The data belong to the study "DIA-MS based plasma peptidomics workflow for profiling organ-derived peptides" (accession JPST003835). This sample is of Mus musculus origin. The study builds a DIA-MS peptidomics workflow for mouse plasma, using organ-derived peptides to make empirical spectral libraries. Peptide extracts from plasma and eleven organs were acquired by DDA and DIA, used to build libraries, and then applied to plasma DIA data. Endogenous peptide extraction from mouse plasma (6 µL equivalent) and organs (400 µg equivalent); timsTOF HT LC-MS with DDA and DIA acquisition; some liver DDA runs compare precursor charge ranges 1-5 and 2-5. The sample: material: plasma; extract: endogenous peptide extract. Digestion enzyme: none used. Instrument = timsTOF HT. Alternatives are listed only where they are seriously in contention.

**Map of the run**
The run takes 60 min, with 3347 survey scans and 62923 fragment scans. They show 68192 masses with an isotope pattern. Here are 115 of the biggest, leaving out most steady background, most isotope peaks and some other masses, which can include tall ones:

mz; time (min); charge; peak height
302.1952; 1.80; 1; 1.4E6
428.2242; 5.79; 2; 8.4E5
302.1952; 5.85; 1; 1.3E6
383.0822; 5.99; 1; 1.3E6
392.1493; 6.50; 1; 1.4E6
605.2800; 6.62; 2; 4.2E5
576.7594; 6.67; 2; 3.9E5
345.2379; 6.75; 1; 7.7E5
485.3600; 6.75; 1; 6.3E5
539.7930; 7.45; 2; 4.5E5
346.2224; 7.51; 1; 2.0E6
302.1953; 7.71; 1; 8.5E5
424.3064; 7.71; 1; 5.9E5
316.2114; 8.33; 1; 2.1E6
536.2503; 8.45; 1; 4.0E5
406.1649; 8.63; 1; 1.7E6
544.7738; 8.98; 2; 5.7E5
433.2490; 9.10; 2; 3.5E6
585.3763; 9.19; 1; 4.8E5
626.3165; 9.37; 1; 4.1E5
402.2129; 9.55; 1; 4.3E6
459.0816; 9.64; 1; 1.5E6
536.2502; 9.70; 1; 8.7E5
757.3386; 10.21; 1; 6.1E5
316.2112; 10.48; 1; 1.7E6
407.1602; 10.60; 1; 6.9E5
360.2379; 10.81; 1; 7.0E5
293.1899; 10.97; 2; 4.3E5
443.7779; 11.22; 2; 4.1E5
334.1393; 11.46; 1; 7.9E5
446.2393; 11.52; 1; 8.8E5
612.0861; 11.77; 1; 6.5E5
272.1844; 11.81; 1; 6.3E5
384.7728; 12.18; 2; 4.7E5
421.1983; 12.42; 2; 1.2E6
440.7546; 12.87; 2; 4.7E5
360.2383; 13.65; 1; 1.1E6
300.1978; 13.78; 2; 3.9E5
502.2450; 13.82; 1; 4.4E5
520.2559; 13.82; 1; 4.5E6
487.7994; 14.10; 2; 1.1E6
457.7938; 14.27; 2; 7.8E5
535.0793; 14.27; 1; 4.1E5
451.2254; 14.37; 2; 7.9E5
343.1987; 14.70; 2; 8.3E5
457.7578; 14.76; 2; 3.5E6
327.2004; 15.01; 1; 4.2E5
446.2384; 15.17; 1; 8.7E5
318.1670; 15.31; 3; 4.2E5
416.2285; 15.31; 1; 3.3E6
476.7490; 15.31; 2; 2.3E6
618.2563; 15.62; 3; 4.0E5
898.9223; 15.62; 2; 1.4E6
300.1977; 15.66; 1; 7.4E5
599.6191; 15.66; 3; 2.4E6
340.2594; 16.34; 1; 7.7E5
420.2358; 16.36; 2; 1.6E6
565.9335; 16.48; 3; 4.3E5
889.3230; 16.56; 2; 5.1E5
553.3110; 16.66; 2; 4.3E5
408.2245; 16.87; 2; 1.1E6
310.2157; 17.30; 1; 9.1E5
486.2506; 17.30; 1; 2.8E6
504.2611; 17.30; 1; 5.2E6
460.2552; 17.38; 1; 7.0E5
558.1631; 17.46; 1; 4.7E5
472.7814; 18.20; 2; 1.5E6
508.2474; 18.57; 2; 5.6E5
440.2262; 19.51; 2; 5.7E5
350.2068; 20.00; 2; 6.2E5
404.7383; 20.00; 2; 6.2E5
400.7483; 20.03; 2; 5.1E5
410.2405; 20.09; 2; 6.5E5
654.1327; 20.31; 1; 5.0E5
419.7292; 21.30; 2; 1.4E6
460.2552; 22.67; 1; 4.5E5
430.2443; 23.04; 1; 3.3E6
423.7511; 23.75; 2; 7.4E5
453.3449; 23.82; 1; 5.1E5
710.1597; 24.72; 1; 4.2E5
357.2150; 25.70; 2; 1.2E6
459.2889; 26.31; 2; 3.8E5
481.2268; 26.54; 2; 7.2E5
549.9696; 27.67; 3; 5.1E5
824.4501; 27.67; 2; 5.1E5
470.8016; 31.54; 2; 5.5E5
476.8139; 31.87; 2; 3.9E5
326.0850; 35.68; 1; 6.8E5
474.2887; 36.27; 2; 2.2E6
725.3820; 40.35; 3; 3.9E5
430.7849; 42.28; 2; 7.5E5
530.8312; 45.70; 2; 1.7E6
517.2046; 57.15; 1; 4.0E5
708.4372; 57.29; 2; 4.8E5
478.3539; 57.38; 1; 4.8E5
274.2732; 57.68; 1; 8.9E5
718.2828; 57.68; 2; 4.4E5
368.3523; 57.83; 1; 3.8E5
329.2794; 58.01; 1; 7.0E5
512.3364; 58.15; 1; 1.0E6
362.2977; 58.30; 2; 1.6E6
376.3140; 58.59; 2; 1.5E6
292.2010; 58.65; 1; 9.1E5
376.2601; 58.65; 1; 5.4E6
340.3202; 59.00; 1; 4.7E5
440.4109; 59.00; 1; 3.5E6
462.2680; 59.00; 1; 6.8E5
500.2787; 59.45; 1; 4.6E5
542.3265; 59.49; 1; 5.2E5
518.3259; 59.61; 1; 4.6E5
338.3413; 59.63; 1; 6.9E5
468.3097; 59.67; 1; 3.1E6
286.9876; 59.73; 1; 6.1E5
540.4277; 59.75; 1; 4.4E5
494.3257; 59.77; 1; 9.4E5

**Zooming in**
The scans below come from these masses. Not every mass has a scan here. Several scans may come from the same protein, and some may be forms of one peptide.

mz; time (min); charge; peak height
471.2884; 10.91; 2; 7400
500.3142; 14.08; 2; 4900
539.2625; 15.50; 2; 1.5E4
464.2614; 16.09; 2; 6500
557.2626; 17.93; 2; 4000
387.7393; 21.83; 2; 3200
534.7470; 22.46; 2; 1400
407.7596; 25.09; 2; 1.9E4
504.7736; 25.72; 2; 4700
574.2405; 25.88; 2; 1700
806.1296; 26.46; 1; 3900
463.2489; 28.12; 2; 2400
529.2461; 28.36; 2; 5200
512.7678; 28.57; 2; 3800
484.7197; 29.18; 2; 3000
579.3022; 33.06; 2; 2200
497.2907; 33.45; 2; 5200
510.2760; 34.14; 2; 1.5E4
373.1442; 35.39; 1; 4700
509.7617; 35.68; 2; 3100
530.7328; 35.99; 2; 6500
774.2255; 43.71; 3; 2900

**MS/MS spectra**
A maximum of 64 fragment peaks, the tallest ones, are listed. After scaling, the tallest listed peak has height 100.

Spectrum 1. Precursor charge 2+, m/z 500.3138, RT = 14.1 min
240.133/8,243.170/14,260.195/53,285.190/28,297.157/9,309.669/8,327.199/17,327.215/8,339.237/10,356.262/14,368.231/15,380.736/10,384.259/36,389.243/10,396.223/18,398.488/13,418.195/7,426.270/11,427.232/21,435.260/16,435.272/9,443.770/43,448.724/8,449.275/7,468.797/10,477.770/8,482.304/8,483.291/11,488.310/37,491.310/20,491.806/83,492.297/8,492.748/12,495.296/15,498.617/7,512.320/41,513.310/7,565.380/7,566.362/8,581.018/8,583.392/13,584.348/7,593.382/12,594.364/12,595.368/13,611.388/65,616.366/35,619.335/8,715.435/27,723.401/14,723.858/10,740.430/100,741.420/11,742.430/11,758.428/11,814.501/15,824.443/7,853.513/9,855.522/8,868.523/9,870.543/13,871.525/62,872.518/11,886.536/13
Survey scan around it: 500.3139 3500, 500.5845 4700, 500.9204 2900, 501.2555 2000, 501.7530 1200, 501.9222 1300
Possible peptides:
- KGVVQVEKI, 99%
Peak assignments: 243.17 is y_2-NH3, 260.20 is y_2, 285.19 is b_3, 384.26 is b_4, 389.24 is y_3, 426.27 is VVQV internal, 488.31 is y_4, 491.31 is parent-H2O(2+), 491.81 is parent-NH3(2+), 495.30 is b_5-NH3, 512.32 is b_5, 583.39 is a_6, 593.38 is b_6-H2O, 594.36 is b_6-NH3, 611.39 is b_6, 616.37 is y_5, 715.44 is y_6, 723.40 is b_7-NH3, 740.43 is b_7, 814.50 is y_7, 853.51 is y_8-H2O, 868.52 is b_8, 871.53 is y_8

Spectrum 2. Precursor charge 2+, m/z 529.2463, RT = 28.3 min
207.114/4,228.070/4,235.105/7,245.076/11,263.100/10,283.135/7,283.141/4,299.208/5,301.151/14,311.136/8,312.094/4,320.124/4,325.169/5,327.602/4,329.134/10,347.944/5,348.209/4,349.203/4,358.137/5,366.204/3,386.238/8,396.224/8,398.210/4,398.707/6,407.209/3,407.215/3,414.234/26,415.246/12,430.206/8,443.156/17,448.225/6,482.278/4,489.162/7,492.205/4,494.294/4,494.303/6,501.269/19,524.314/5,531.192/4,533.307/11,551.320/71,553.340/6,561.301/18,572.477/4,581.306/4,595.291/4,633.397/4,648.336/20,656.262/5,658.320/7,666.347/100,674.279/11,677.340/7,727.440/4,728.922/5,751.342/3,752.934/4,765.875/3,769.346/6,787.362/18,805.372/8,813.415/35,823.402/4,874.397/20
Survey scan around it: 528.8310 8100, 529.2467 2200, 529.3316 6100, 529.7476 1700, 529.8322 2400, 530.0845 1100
Possible peptides:
- EDFDGKLSF, 99%
Peak assignments: 235.11 is y_2-H2O, 245.08 is b_2, 299.21 is GKL internal, 301.15 is DGK internal, 320.12 is FDG internal, 325.17 is y_6-NH3(2+), 366.20 is y_3, 386.24 is GKLS internal, 398.21 is y_7-H2O(2+), 407.21 is y_7(2+), 414.23 is DGKL internal, 489.16 is b_4-H2O, 494.29 is y_4, 533.31 is y_5-H2O, 551.32 is y_5, 648.34 is y_6-H2O, 666.35 is y_6, 674.28 is b_6-H2O, 787.36 is b_7-H2O, 805.37 is b_7, 813.42 is y_7, 874.40 is b_8-H2O

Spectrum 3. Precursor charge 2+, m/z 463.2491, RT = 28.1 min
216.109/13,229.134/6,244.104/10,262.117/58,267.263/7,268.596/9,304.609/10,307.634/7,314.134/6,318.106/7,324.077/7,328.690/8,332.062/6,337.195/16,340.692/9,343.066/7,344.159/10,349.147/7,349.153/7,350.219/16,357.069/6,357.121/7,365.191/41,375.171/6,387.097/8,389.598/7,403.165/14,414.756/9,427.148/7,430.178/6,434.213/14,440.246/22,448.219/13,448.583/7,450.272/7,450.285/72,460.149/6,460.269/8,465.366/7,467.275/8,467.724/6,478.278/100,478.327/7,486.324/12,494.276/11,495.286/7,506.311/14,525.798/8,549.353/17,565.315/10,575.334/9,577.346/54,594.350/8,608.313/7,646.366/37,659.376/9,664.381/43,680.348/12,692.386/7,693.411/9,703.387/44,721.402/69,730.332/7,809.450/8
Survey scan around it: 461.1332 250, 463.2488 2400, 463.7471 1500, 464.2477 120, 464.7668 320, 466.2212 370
Possible peptides:
- AGVHLVSGW, 99%
Peak assignments: 262.12 is y_2, 349.15 is y_3, 350.22 is VHL internal, 365.19 is b_4, 448.22 is y_4, 450.29 is a_5, 460.27 is b_5-H2O, 478.28 is b_5, 549.35 is a_6, 577.35 is b_6, 646.37 is b_7-H2O, 664.38 is b_7, 680.35 is y_6-H2O, 703.39 is b_8-H2O, 721.40 is b_8

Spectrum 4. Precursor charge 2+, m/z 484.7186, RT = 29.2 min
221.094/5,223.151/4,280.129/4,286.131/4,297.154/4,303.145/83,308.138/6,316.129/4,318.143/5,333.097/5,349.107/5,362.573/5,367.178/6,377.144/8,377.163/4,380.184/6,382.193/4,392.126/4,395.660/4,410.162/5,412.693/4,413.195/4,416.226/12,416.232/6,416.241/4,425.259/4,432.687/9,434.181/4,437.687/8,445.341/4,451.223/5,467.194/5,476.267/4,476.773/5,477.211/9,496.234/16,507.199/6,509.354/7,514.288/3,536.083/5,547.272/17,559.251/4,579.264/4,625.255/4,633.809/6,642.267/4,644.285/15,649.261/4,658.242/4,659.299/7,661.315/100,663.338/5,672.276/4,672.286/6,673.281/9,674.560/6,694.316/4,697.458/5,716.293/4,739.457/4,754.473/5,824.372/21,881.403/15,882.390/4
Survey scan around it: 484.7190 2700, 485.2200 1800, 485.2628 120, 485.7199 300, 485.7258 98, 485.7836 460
Possible peptides:
- SGYNMIHF, 99%
Peak assignments: 221.09 is GY internal, 280.13 is a_3, 303.15 is y_2, 382.19 is MIH internal, 412.69 is y_6(2+), 416.23 is y_3, 432.69 is y_7-NH3(2+), 496.23 is NMIH internal, 547.27 is y_4, 644.29 is y_5-NH3, 649.26 is b_6-NH3, 661.32 is y_5, 824.37 is y_6, 881.40 is y_7

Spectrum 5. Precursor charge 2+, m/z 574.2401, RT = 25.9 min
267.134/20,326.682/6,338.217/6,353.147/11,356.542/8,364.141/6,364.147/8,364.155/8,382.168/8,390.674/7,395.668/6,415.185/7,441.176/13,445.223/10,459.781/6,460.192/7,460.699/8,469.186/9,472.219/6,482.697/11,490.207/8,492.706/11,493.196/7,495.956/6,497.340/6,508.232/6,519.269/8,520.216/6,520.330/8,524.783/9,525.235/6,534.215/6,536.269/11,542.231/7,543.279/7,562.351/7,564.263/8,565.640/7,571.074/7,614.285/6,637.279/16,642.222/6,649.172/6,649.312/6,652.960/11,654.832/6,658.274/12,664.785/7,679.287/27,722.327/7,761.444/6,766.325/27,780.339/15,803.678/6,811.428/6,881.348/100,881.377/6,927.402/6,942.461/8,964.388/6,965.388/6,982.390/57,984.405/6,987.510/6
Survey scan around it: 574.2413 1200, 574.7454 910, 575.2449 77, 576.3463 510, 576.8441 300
Possible peptides:
- SDMRFEDTF, 99%
Peak assignments: 267.13 is y_2, 364.15 is y_3-H2O, 382.17 is y_3, 441.18 is b_7(2+), 482.70 is b_8-H2O(2+), 490.21 is b_4, 493.20 is y_4-H2O, 564.26 is MRFE internal, 637.28 is b_5, 658.27 is y_5, 766.33 is b_6, 881.35 is b_7, 927.40 is y_7-H2O, 964.39 is b_8-H2O, 965.39 is b_8-H2O+i, 982.39 is b_8

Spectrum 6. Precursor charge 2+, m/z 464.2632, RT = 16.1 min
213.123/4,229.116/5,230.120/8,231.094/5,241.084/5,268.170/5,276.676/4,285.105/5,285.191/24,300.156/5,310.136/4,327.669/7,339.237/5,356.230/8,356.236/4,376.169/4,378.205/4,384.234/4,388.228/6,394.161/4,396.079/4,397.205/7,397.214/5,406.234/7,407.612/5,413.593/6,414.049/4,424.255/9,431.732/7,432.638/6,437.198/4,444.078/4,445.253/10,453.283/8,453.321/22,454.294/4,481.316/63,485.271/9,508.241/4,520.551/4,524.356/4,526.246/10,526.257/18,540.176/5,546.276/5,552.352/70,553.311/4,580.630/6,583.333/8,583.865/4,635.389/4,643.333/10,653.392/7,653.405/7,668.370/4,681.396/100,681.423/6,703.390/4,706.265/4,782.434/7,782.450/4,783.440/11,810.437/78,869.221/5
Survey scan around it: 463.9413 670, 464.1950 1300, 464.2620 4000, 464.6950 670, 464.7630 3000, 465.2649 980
Possible peptides:
- KGVPVAEEV, 99%
Peak assignments: 229.12 is y_2-H2O, 268.17 is b_3-NH3, 276.68 is b_6(2+), 285.19 is b_3, 300.16 is VAE internal, 376.17 is y_3, 397.21 is b_8-NH3(2+), 453.32 is a_5, 481.32 is b_5, 524.36 is a_6, 546.28 is y_5, 552.35 is b_6, 643.33 is y_6, 681.40 is b_7, 810.44 is b_8

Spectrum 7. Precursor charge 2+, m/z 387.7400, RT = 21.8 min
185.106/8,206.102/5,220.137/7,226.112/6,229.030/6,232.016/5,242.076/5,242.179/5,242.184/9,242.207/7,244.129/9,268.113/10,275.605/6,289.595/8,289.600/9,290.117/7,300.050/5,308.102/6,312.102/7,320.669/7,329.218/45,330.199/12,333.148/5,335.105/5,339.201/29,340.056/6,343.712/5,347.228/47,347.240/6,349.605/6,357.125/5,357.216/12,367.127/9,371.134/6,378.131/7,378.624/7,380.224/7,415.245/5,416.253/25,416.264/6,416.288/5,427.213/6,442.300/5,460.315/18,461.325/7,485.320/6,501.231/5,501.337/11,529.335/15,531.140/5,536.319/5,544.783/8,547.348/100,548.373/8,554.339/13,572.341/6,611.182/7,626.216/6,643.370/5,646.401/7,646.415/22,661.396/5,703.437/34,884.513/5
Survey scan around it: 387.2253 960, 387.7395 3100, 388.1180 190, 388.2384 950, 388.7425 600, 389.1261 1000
Possible peptides:
- AGVSLSKL, 55%
- AGVSLKSL, 35%
More than one peptide fits the precursor and some of the fragments.
Peak assignments for the leading candidate: 244.13 is GVS internal, 329.22 is y_3-H2O, 330.20 is y_3-NH3, 343.71 is y_7-NH3(2+), 347.23 is y_3, 357.22 is GVSL internal, 416.25 is SLSK internal, 442.30 is y_4-H2O, 460.32 is y_4, 529.34 is y_5-H2O, 547.35 is y_5, 643.37 is b_7, 646.42 is y_6, 703.44 is y_7

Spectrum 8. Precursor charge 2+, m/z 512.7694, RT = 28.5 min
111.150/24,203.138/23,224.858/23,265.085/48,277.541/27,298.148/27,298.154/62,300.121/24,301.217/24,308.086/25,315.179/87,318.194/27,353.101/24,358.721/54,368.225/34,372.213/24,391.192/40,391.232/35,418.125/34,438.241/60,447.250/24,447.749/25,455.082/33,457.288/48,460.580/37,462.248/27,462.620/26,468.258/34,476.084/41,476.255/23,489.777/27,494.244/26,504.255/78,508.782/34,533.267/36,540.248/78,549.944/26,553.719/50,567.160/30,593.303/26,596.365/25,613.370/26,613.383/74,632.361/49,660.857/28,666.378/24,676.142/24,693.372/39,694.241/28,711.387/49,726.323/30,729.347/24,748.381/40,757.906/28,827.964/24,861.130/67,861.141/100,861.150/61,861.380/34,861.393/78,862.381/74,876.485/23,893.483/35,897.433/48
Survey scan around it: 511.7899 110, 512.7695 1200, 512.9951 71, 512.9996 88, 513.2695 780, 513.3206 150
Possible peptides:
- KGLWKFDM, 98%
Peak assignments: 265.09 is y_2, 372.21 is b_6-NH3(2+), 438.24 is b_7(2+), 468.26 is b_4-NH3, 504.26 is parent-NH3(2+), 540.25 is y_4, 613.38 is b_5, 726.32 is y_5

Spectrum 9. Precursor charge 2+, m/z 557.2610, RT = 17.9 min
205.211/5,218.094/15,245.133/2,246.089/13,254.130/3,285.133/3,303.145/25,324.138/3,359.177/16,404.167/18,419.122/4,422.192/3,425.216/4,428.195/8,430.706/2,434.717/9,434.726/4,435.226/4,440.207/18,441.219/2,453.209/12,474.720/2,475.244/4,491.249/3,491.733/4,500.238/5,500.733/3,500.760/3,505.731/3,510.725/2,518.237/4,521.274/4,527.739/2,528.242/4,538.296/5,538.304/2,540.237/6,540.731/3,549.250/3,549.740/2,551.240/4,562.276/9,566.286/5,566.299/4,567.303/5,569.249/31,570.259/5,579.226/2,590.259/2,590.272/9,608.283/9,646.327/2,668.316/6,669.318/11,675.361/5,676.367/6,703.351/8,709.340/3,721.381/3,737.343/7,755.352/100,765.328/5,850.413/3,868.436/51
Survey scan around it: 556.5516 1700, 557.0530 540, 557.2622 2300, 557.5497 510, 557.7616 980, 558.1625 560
Possible peptides:
- NMISVEHHF, 99%
Peak assignments: 218.09 is a_2, 245.13 is MI internal, 246.09 is b_2, 285.13 is y_2-H2O, 303.15 is y_2, 359.18 is b_3, 404.17 is EHH internal, 422.19 is y_3-H2O, 428.20 is b_4-H2O, 434.72 is y_7(2+), 440.21 is y_3, 453.21 is SVEH internal, 474.72 is b_8(2+), 500.24 is y_8(2+), 528.24 is b_5-NH3, 551.24 is y_4-H2O, 569.25 is y_4, 668.32 is y_5, 737.34 is y_6-H2O, 755.35 is y_6, 850.41 is y_7-H2O, 868.44 is y_7

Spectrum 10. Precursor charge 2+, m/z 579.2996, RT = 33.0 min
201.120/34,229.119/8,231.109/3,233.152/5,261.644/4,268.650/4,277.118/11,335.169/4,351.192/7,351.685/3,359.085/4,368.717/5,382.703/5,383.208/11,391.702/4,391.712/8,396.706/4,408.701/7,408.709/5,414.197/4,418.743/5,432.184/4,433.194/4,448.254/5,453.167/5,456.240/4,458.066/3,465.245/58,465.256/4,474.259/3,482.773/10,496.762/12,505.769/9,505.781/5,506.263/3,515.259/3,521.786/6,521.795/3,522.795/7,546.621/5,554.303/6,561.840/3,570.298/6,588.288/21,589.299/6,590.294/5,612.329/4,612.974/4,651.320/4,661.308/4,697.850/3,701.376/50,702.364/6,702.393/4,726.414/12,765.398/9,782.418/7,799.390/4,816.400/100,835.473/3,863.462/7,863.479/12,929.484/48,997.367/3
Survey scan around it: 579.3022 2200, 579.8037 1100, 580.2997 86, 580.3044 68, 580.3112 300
Possible peptides:
- DLLDIRHEF, 99%
Peak assignments: 201.12 is a_2, 229.12 is b_2, 277.12 is y_2-H2O, 351.19 is y_5(2+), 408.70 is y_6(2+), 432.18 is y_3, 456.24 is y_7-H2O(2+), 465.25 is y_7(2+), 496.76 is b_8(2+), 521.79 is y_8(2+), 570.30 is parent-H2O(2+), 588.29 is y_4, 701.38 is y_5, 726.41 is b_6, 816.40 is y_6, 835.47 is a_7, 863.48 is b_7, 929.48 is y_7

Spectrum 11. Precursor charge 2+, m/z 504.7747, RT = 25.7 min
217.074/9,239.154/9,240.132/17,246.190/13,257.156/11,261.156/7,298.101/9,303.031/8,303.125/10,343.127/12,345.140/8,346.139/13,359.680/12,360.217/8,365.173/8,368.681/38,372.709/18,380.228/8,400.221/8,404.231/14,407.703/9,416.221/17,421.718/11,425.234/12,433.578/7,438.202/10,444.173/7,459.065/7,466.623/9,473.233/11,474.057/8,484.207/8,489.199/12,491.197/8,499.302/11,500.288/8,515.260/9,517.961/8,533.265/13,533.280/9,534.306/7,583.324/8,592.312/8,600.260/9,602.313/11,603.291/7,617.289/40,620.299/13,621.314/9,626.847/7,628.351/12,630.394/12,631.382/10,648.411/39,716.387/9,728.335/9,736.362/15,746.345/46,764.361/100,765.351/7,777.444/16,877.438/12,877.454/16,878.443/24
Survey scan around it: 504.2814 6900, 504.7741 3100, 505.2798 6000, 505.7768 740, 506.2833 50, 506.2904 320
Possible peptides:
- SDSAKQFLL, 50%
- SGSEQKFLL, 30%
More than one peptide fits the precursor and some of the fragments.
Peak assignments for the leading candidate: 343.13 is b_4-H2O, 404.23 is KQF internal, 600.26 is b_6-NH3, 617.29 is b_6, 631.38 is y_5-NH3, 648.41 is y_5, 736.36 is a_7, 746.35 is b_7-H2O, 764.36 is b_7, 877.44 is b_8

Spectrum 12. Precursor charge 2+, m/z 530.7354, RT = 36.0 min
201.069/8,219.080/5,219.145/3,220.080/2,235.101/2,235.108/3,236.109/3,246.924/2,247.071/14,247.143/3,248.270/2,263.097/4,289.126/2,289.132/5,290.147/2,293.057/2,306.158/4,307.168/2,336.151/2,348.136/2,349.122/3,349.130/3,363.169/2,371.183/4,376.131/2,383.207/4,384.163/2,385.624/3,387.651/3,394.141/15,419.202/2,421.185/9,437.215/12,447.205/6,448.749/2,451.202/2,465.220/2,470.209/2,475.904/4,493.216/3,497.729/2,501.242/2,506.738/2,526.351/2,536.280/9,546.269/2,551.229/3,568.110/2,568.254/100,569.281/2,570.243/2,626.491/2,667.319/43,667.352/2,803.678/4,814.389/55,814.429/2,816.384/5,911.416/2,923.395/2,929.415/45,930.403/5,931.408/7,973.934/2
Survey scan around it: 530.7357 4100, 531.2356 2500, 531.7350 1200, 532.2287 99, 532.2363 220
Possible peptides:
- MDFVFDRM, 99%
Peak assignments: 219.08 is a_2, 247.07 is b_2, 247.14 is FV internal, 289.13 is y_2-NH3, 306.16 is y_2, 376.13 is b_3-H2O, 394.14 is b_3, 419.20 is FDR internal, 421.19 is y_3, 447.21 is b_7-H2O(2+), 493.22 is b_4, 551.23 is y_4-NH3, 568.25 is y_4, 667.32 is y_5, 814.39 is y_6, 911.42 is b_7, 929.42 is y_7

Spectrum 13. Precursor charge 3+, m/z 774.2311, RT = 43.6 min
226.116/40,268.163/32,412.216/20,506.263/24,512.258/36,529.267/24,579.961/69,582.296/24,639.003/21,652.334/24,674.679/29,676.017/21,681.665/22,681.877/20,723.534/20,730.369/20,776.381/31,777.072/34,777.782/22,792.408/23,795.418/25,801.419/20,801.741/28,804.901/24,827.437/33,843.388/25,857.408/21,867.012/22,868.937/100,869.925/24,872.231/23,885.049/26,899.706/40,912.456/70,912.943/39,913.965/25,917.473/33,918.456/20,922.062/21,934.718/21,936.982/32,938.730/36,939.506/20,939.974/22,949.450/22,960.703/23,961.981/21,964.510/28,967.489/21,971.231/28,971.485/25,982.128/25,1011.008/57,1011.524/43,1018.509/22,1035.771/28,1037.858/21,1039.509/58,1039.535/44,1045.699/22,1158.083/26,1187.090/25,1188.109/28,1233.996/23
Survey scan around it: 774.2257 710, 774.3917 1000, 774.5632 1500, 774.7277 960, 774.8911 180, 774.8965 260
Possible peptides: none found

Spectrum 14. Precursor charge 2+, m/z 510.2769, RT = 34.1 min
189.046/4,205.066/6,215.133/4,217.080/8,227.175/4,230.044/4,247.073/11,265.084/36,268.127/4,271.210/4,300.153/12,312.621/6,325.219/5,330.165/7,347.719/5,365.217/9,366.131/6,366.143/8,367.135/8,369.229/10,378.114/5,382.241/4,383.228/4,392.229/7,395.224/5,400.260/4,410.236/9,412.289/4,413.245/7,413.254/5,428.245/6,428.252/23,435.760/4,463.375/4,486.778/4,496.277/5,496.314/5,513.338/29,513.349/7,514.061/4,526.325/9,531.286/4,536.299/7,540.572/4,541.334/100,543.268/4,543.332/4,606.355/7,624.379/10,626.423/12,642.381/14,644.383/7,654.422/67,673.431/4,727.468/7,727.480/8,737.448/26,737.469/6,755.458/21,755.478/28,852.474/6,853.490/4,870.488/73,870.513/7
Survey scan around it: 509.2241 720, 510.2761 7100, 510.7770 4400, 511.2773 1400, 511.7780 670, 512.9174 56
Possible peptides:
- KGLEILTDM, 98%
Peak assignments: 217.08 is TD internal, 227.18 is IL internal, 247.07 is y_2-H2O, 265.08 is y_2, 271.21 is a_3, 300.15 is GLE internal, 330.17 is LTD internal, 366.13 is y_3, 369.23 is b_7-H2O(2+), 410.24 is b_4-H2O, 428.25 is b_4, 513.34 is a_5, 541.33 is b_5, 626.42 is a_6, 654.42 is b_6, 727.47 is a_7, 737.45 is b_7-H2O, 755.46 is b_7, 852.47 is b_8-H2O, 870.49 is b_8

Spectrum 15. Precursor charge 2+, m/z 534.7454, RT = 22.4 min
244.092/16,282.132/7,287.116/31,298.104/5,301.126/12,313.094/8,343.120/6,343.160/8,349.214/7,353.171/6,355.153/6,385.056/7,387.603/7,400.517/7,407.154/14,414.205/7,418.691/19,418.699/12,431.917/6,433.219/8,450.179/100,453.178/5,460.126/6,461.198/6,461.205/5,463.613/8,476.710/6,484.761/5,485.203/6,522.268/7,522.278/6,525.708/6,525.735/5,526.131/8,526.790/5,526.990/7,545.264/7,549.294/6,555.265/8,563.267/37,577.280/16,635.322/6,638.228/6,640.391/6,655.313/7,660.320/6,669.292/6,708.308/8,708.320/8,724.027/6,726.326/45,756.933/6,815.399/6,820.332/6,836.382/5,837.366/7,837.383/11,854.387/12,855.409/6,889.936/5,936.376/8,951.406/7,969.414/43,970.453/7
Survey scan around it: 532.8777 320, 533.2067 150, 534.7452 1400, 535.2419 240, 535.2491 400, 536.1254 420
Possible peptides:
- VDQYLYHM, 99%
Peak assignments: 244.09 is DQ internal, 282.13 is y_4(2+), 287.12 is y_2, 301.13 is YH internal, 343.16 is b_3, 407.15 is DQY internal, 450.18 is y_3, 485.20 is y_7(2+), 525.74 is parent-H2O(2+), 563.27 is y_4, 726.33 is y_5, 837.37 is y_6-NH3, 854.39 is y_6, 951.41 is y_7-H2O, 969.41 is y_7

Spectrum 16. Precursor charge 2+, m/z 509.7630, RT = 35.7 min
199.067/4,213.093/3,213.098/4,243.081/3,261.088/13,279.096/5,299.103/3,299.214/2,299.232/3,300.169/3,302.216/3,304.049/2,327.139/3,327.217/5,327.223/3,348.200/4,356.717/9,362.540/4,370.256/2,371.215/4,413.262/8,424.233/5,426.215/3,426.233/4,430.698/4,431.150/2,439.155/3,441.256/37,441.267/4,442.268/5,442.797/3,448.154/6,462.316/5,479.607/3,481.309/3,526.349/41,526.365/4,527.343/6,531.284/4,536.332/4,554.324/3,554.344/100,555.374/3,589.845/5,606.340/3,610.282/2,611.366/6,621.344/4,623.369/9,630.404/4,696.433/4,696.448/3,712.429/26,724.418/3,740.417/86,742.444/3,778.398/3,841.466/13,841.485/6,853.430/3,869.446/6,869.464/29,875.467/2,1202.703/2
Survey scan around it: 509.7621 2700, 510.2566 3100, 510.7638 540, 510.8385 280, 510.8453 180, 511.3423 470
Possible peptides:
- RGLNLWEM, 98%
Peak assignments: 261.09 is y_2-H2O, 279.10 is y_2, 299.21 is a_3, 300.17 is LW internal, 327.22 is b_3, 413.26 is a_4, 424.23 is b_4-NH3, 426.23 is b_7-H2O(2+), 441.26 is b_4, 526.35 is a_5, 536.33 is b_5-H2O, 554.34 is b_5, 712.43 is a_6, 740.42 is b_6, 841.47 is a_7, 869.46 is b_7

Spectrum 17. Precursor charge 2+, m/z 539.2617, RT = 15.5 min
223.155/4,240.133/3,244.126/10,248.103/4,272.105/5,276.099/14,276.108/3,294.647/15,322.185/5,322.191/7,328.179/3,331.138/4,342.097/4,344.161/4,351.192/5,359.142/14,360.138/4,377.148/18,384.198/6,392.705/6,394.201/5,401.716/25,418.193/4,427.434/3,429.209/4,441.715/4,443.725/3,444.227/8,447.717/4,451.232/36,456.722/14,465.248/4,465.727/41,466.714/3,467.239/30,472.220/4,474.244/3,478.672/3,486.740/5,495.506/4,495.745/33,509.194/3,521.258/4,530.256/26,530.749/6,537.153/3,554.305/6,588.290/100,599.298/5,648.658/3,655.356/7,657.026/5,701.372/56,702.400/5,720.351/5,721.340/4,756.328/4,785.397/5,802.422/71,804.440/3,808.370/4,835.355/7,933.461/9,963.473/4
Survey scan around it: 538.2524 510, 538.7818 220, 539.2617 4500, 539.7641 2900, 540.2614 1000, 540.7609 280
Possible peptides:
- SGMTLHERF, 99%
Peak assignments: 248.10 is a_3, 276.10 is b_3, 294.65 is y_4(2+), 322.19 is y_2, 351.19 is y_5(2+), 359.14 is b_4-H2O, 377.15 is b_4, 392.71 is y_6-H2O(2+), 401.72 is y_6(2+), 447.72 is b_8-H2O(2+), 451.23 is y_3, 456.72 is b_8(2+), 467.24 is y_7(2+), 472.22 is b_5-H2O, 486.74 is y_8-H2O(2+), 495.75 is y_8(2+), 530.26 is parent-H2O(2+), 530.75 is parent-NH3(2+), 588.29 is y_4, 701.37 is y_5, 756.33 is b_7, 785.40 is y_6-NH3, 802.42 is y_6, 933.46 is y_7

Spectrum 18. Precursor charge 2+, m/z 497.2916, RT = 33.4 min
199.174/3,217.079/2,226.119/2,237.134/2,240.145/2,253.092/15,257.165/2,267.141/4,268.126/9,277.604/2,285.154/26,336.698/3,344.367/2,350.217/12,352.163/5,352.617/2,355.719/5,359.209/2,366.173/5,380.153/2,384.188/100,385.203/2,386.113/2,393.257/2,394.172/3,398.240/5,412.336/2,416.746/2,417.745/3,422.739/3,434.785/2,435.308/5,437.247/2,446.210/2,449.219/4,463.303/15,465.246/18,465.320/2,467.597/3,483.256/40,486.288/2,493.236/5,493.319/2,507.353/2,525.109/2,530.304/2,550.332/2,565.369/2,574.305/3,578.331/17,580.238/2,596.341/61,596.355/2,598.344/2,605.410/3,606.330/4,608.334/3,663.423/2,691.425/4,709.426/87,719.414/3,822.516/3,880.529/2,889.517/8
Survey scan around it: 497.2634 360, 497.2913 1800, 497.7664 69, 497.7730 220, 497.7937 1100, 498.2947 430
Possible peptides:
- NGIILVHDL, 99%
Peak assignments: 237.13 is VH internal, 253.09 is HD internal, 268.13 is b_3-NH3, 285.15 is b_3, 350.22 is LVH internal, 352.16 is VHD internal, 384.19 is y_3, 398.24 is b_4, 422.74 is b_8-H2O(2+), 463.30 is ILVH internal, 465.25 is y_4-H2O, 483.26 is y_4, 493.32 is b_5-H2O, 578.33 is y_5-H2O, 596.34 is y_5, 709.43 is y_6, 822.52 is y_7

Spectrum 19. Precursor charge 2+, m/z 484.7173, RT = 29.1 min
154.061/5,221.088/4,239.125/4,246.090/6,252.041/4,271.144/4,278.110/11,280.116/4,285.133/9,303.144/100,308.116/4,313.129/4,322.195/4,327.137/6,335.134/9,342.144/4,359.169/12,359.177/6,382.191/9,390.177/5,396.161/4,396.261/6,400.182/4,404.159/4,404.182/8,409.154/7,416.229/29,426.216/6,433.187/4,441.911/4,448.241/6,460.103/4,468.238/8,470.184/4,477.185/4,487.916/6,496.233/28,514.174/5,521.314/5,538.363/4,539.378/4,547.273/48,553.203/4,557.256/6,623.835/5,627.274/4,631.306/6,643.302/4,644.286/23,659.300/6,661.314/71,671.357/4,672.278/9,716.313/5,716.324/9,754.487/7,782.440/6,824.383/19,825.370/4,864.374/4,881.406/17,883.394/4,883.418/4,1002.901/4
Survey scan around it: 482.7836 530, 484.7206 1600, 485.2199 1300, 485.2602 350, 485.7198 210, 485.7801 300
Same precursor as scan 4 and at about the same time. The peaks in common include scan 4's y_2, y_3, y_4, y_5, y_6 and y_7.
Possible peptides:
- SGYNMIHF, 99%
Peak assignments: 246.09 is NM internal, 285.13 is y_2-H2O, 303.14 is y_2, 335.13 is GYN internal, 359.18 is NMI internal, 382.19 is MIH internal, 404.16 is b_4-H2O, 404.18 is y_6-NH3(2+), 409.15 is YNM internal, 416.23 is y_3, 496.23 is NMIH internal, 547.27 is y_4, 553.20 is b_5, 644.29 is y_5-NH3, 661.31 is y_5, 824.38 is y_6, 864.37 is y_7-NH3, 881.41 is y_7

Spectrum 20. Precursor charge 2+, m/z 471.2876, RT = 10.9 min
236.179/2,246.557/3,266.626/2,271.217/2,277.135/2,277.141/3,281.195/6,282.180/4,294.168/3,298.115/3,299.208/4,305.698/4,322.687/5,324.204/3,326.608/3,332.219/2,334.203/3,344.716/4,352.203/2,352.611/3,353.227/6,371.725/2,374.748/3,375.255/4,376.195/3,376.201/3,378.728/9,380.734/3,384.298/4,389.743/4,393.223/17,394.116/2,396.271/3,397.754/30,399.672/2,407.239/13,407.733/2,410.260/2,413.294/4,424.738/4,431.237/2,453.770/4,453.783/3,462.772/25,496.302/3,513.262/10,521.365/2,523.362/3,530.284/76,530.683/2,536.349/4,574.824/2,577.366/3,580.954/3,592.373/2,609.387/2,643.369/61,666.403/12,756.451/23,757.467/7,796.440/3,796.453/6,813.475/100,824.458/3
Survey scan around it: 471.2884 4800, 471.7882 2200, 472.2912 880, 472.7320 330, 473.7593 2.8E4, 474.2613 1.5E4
Possible peptides:
- KGLLHRAF, 99%
Peak assignments: 271.22 is a_3, 281.20 is b_3-H2O, 282.18 is b_3-NH3, 294.17 is HR internal, 299.21 is b_3, 344.72 is b_6-NH3(2+), 353.23 is b_6(2+), 376.20 is y_3-NH3, 378.73 is y_6(2+), 393.22 is y_3, 407.24 is y_7(2+), 462.77 is parent-NH3(2+), 513.26 is y_4-NH3, 530.28 is y_4, 643.37 is y_5, 756.45 is y_6, 796.44 is y_7-NH3, 813.48 is y_7

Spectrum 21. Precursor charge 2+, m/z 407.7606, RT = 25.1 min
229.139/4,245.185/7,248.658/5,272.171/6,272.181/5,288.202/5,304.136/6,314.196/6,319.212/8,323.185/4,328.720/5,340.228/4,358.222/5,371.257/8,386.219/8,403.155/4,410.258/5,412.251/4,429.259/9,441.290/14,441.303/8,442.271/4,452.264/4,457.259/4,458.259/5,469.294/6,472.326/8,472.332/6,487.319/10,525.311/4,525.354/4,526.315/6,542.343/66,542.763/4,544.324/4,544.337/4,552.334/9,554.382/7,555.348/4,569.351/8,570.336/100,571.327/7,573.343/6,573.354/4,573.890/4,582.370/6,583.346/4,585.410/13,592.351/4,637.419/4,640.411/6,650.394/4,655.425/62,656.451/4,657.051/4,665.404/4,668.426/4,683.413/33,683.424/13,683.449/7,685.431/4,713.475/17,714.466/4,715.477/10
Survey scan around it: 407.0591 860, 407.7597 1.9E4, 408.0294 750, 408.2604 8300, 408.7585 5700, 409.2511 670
Possible peptides:
- TGARALIL, 90%
Peak assignments: 245.19 is y_2, 328.72 is y_6(2+), 358.22 is a_4, 386.22 is b_4, 429.26 is a_5, 457.26 is b_5, 542.34 is a_6, 552.33 is b_6-H2O, 570.34 is b_6, 585.41 is y_5, 655.43 is a_7, 656.45 is y_6, 665.40 is b_7-H2O, 683.42 is b_7, 713.48 is y_7

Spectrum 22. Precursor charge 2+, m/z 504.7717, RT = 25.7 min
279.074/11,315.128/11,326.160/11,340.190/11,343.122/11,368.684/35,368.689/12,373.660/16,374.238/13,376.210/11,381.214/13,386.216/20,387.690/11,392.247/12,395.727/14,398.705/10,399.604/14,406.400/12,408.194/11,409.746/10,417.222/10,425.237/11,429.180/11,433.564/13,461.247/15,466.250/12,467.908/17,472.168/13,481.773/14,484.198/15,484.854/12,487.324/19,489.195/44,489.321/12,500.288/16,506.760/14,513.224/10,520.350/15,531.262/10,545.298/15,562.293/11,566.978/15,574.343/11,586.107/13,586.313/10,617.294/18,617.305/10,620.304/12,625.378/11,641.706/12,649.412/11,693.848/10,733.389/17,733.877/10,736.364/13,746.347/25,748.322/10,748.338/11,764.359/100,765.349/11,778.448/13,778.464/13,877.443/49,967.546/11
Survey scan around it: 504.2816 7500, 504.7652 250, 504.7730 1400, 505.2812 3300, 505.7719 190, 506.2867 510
Possible peptides:
- SGSEQKFLL, 99%
Peak assignments: 343.12 is b_4-H2O, 472.17 is b_5-NH3, 489.20 is b_5, 520.35 is y_4, 617.29 is b_6, 736.36 is a_7, 746.35 is b_7-H2O, 764.36 is b_7, 877.44 is b_8

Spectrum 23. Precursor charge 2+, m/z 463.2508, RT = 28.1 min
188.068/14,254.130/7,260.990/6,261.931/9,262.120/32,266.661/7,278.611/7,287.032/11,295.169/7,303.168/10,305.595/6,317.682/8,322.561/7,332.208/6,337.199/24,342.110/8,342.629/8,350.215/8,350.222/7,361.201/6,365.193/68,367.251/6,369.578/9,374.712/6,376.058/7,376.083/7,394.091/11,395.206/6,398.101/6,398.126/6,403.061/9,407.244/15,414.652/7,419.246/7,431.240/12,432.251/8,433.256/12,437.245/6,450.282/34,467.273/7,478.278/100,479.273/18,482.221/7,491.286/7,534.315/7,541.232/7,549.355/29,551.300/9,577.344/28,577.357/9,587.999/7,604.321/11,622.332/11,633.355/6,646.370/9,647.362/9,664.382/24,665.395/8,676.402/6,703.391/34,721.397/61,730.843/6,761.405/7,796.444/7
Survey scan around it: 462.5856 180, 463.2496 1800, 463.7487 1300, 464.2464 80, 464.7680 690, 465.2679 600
The same precursor as scan 3 and at about the same time. Shared peaks include scan 3's b_4, b_5, b_6, b_7, b_8 and y_2.
Possible peptides:
- AGVHLVSGW, 98%
Peak assignments: 262.12 is y_2, 337.20 is a_4, 361.20 is b_8(2+), 365.19 is b_4, 450.28 is a_5, 478.28 is b_5, 577.34 is b_6, 646.37 is b_7-H2O, 664.38 is b_7, 703.39 is b_8-H2O, 721.40 is b_8

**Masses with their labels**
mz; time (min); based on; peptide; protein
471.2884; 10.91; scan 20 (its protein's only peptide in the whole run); KGLLHRAF; Idi2 (or a close relative) (rests on one peptide)
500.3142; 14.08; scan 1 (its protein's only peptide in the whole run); KGVVQVEKI; Gnl2 (rests on one peptide)
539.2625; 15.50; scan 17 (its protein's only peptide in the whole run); SGMTLHERF; Thrap3 (rests on one peptide)
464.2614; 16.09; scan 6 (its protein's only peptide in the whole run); KGVPVAEEV; Ap3d1 (rests on one peptide)
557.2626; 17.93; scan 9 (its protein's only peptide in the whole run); NMISVEHHF; Nrif1 (or a close relative) (rests on one peptide)
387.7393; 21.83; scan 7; AGVSLSKL (uncertain); -
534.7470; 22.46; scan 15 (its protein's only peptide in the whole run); VDQYLYHM; Hk2 (rests on one peptide)
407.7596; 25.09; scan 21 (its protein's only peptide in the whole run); TGARALIL; Ddx54 (rests on one peptide)
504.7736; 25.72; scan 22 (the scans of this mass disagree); SGSEQKFLL; Cmtr1
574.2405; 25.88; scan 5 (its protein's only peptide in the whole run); SDMRFEDTF; Kdm4c (rests on one peptide)
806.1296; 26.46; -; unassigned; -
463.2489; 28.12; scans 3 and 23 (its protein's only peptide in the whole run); AGVHLVSGW; Ddo (rests on one peptide)
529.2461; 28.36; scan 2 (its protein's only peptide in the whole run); EDFDGKLSF; Efhd1 (rests on one peptide)
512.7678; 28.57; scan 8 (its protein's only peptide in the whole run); KGLWKFDM; Cyp3a11 (or a close relative) (rests on one peptide)
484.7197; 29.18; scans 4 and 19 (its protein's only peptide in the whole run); SGYNMIHF; Agl (rests on one peptide)
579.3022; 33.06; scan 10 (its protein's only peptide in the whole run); DLLDIRHEF; Anxa3 (rests on one peptide)
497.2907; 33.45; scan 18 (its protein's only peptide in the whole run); NGIILVHDL; Rabl3 (rests on one peptide)
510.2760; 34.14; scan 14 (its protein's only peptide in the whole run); KGLEILTDM; Cct4 (rests on one peptide)
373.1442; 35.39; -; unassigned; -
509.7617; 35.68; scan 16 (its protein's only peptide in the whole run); RGLNLWEM; Nagpa (rests on one peptide)
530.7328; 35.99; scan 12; MDFVFDRM; Cmtr1
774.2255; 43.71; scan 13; unassigned; -

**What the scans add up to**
- Scans 12 and 22: 2 peptides of Cap-specific mRNA (nucleoside-2'-O-)-methyltransferase 1 (Cmtr1, Q9DBC3). These scans cover residues 242-249 and 595-603 of its 837 residues.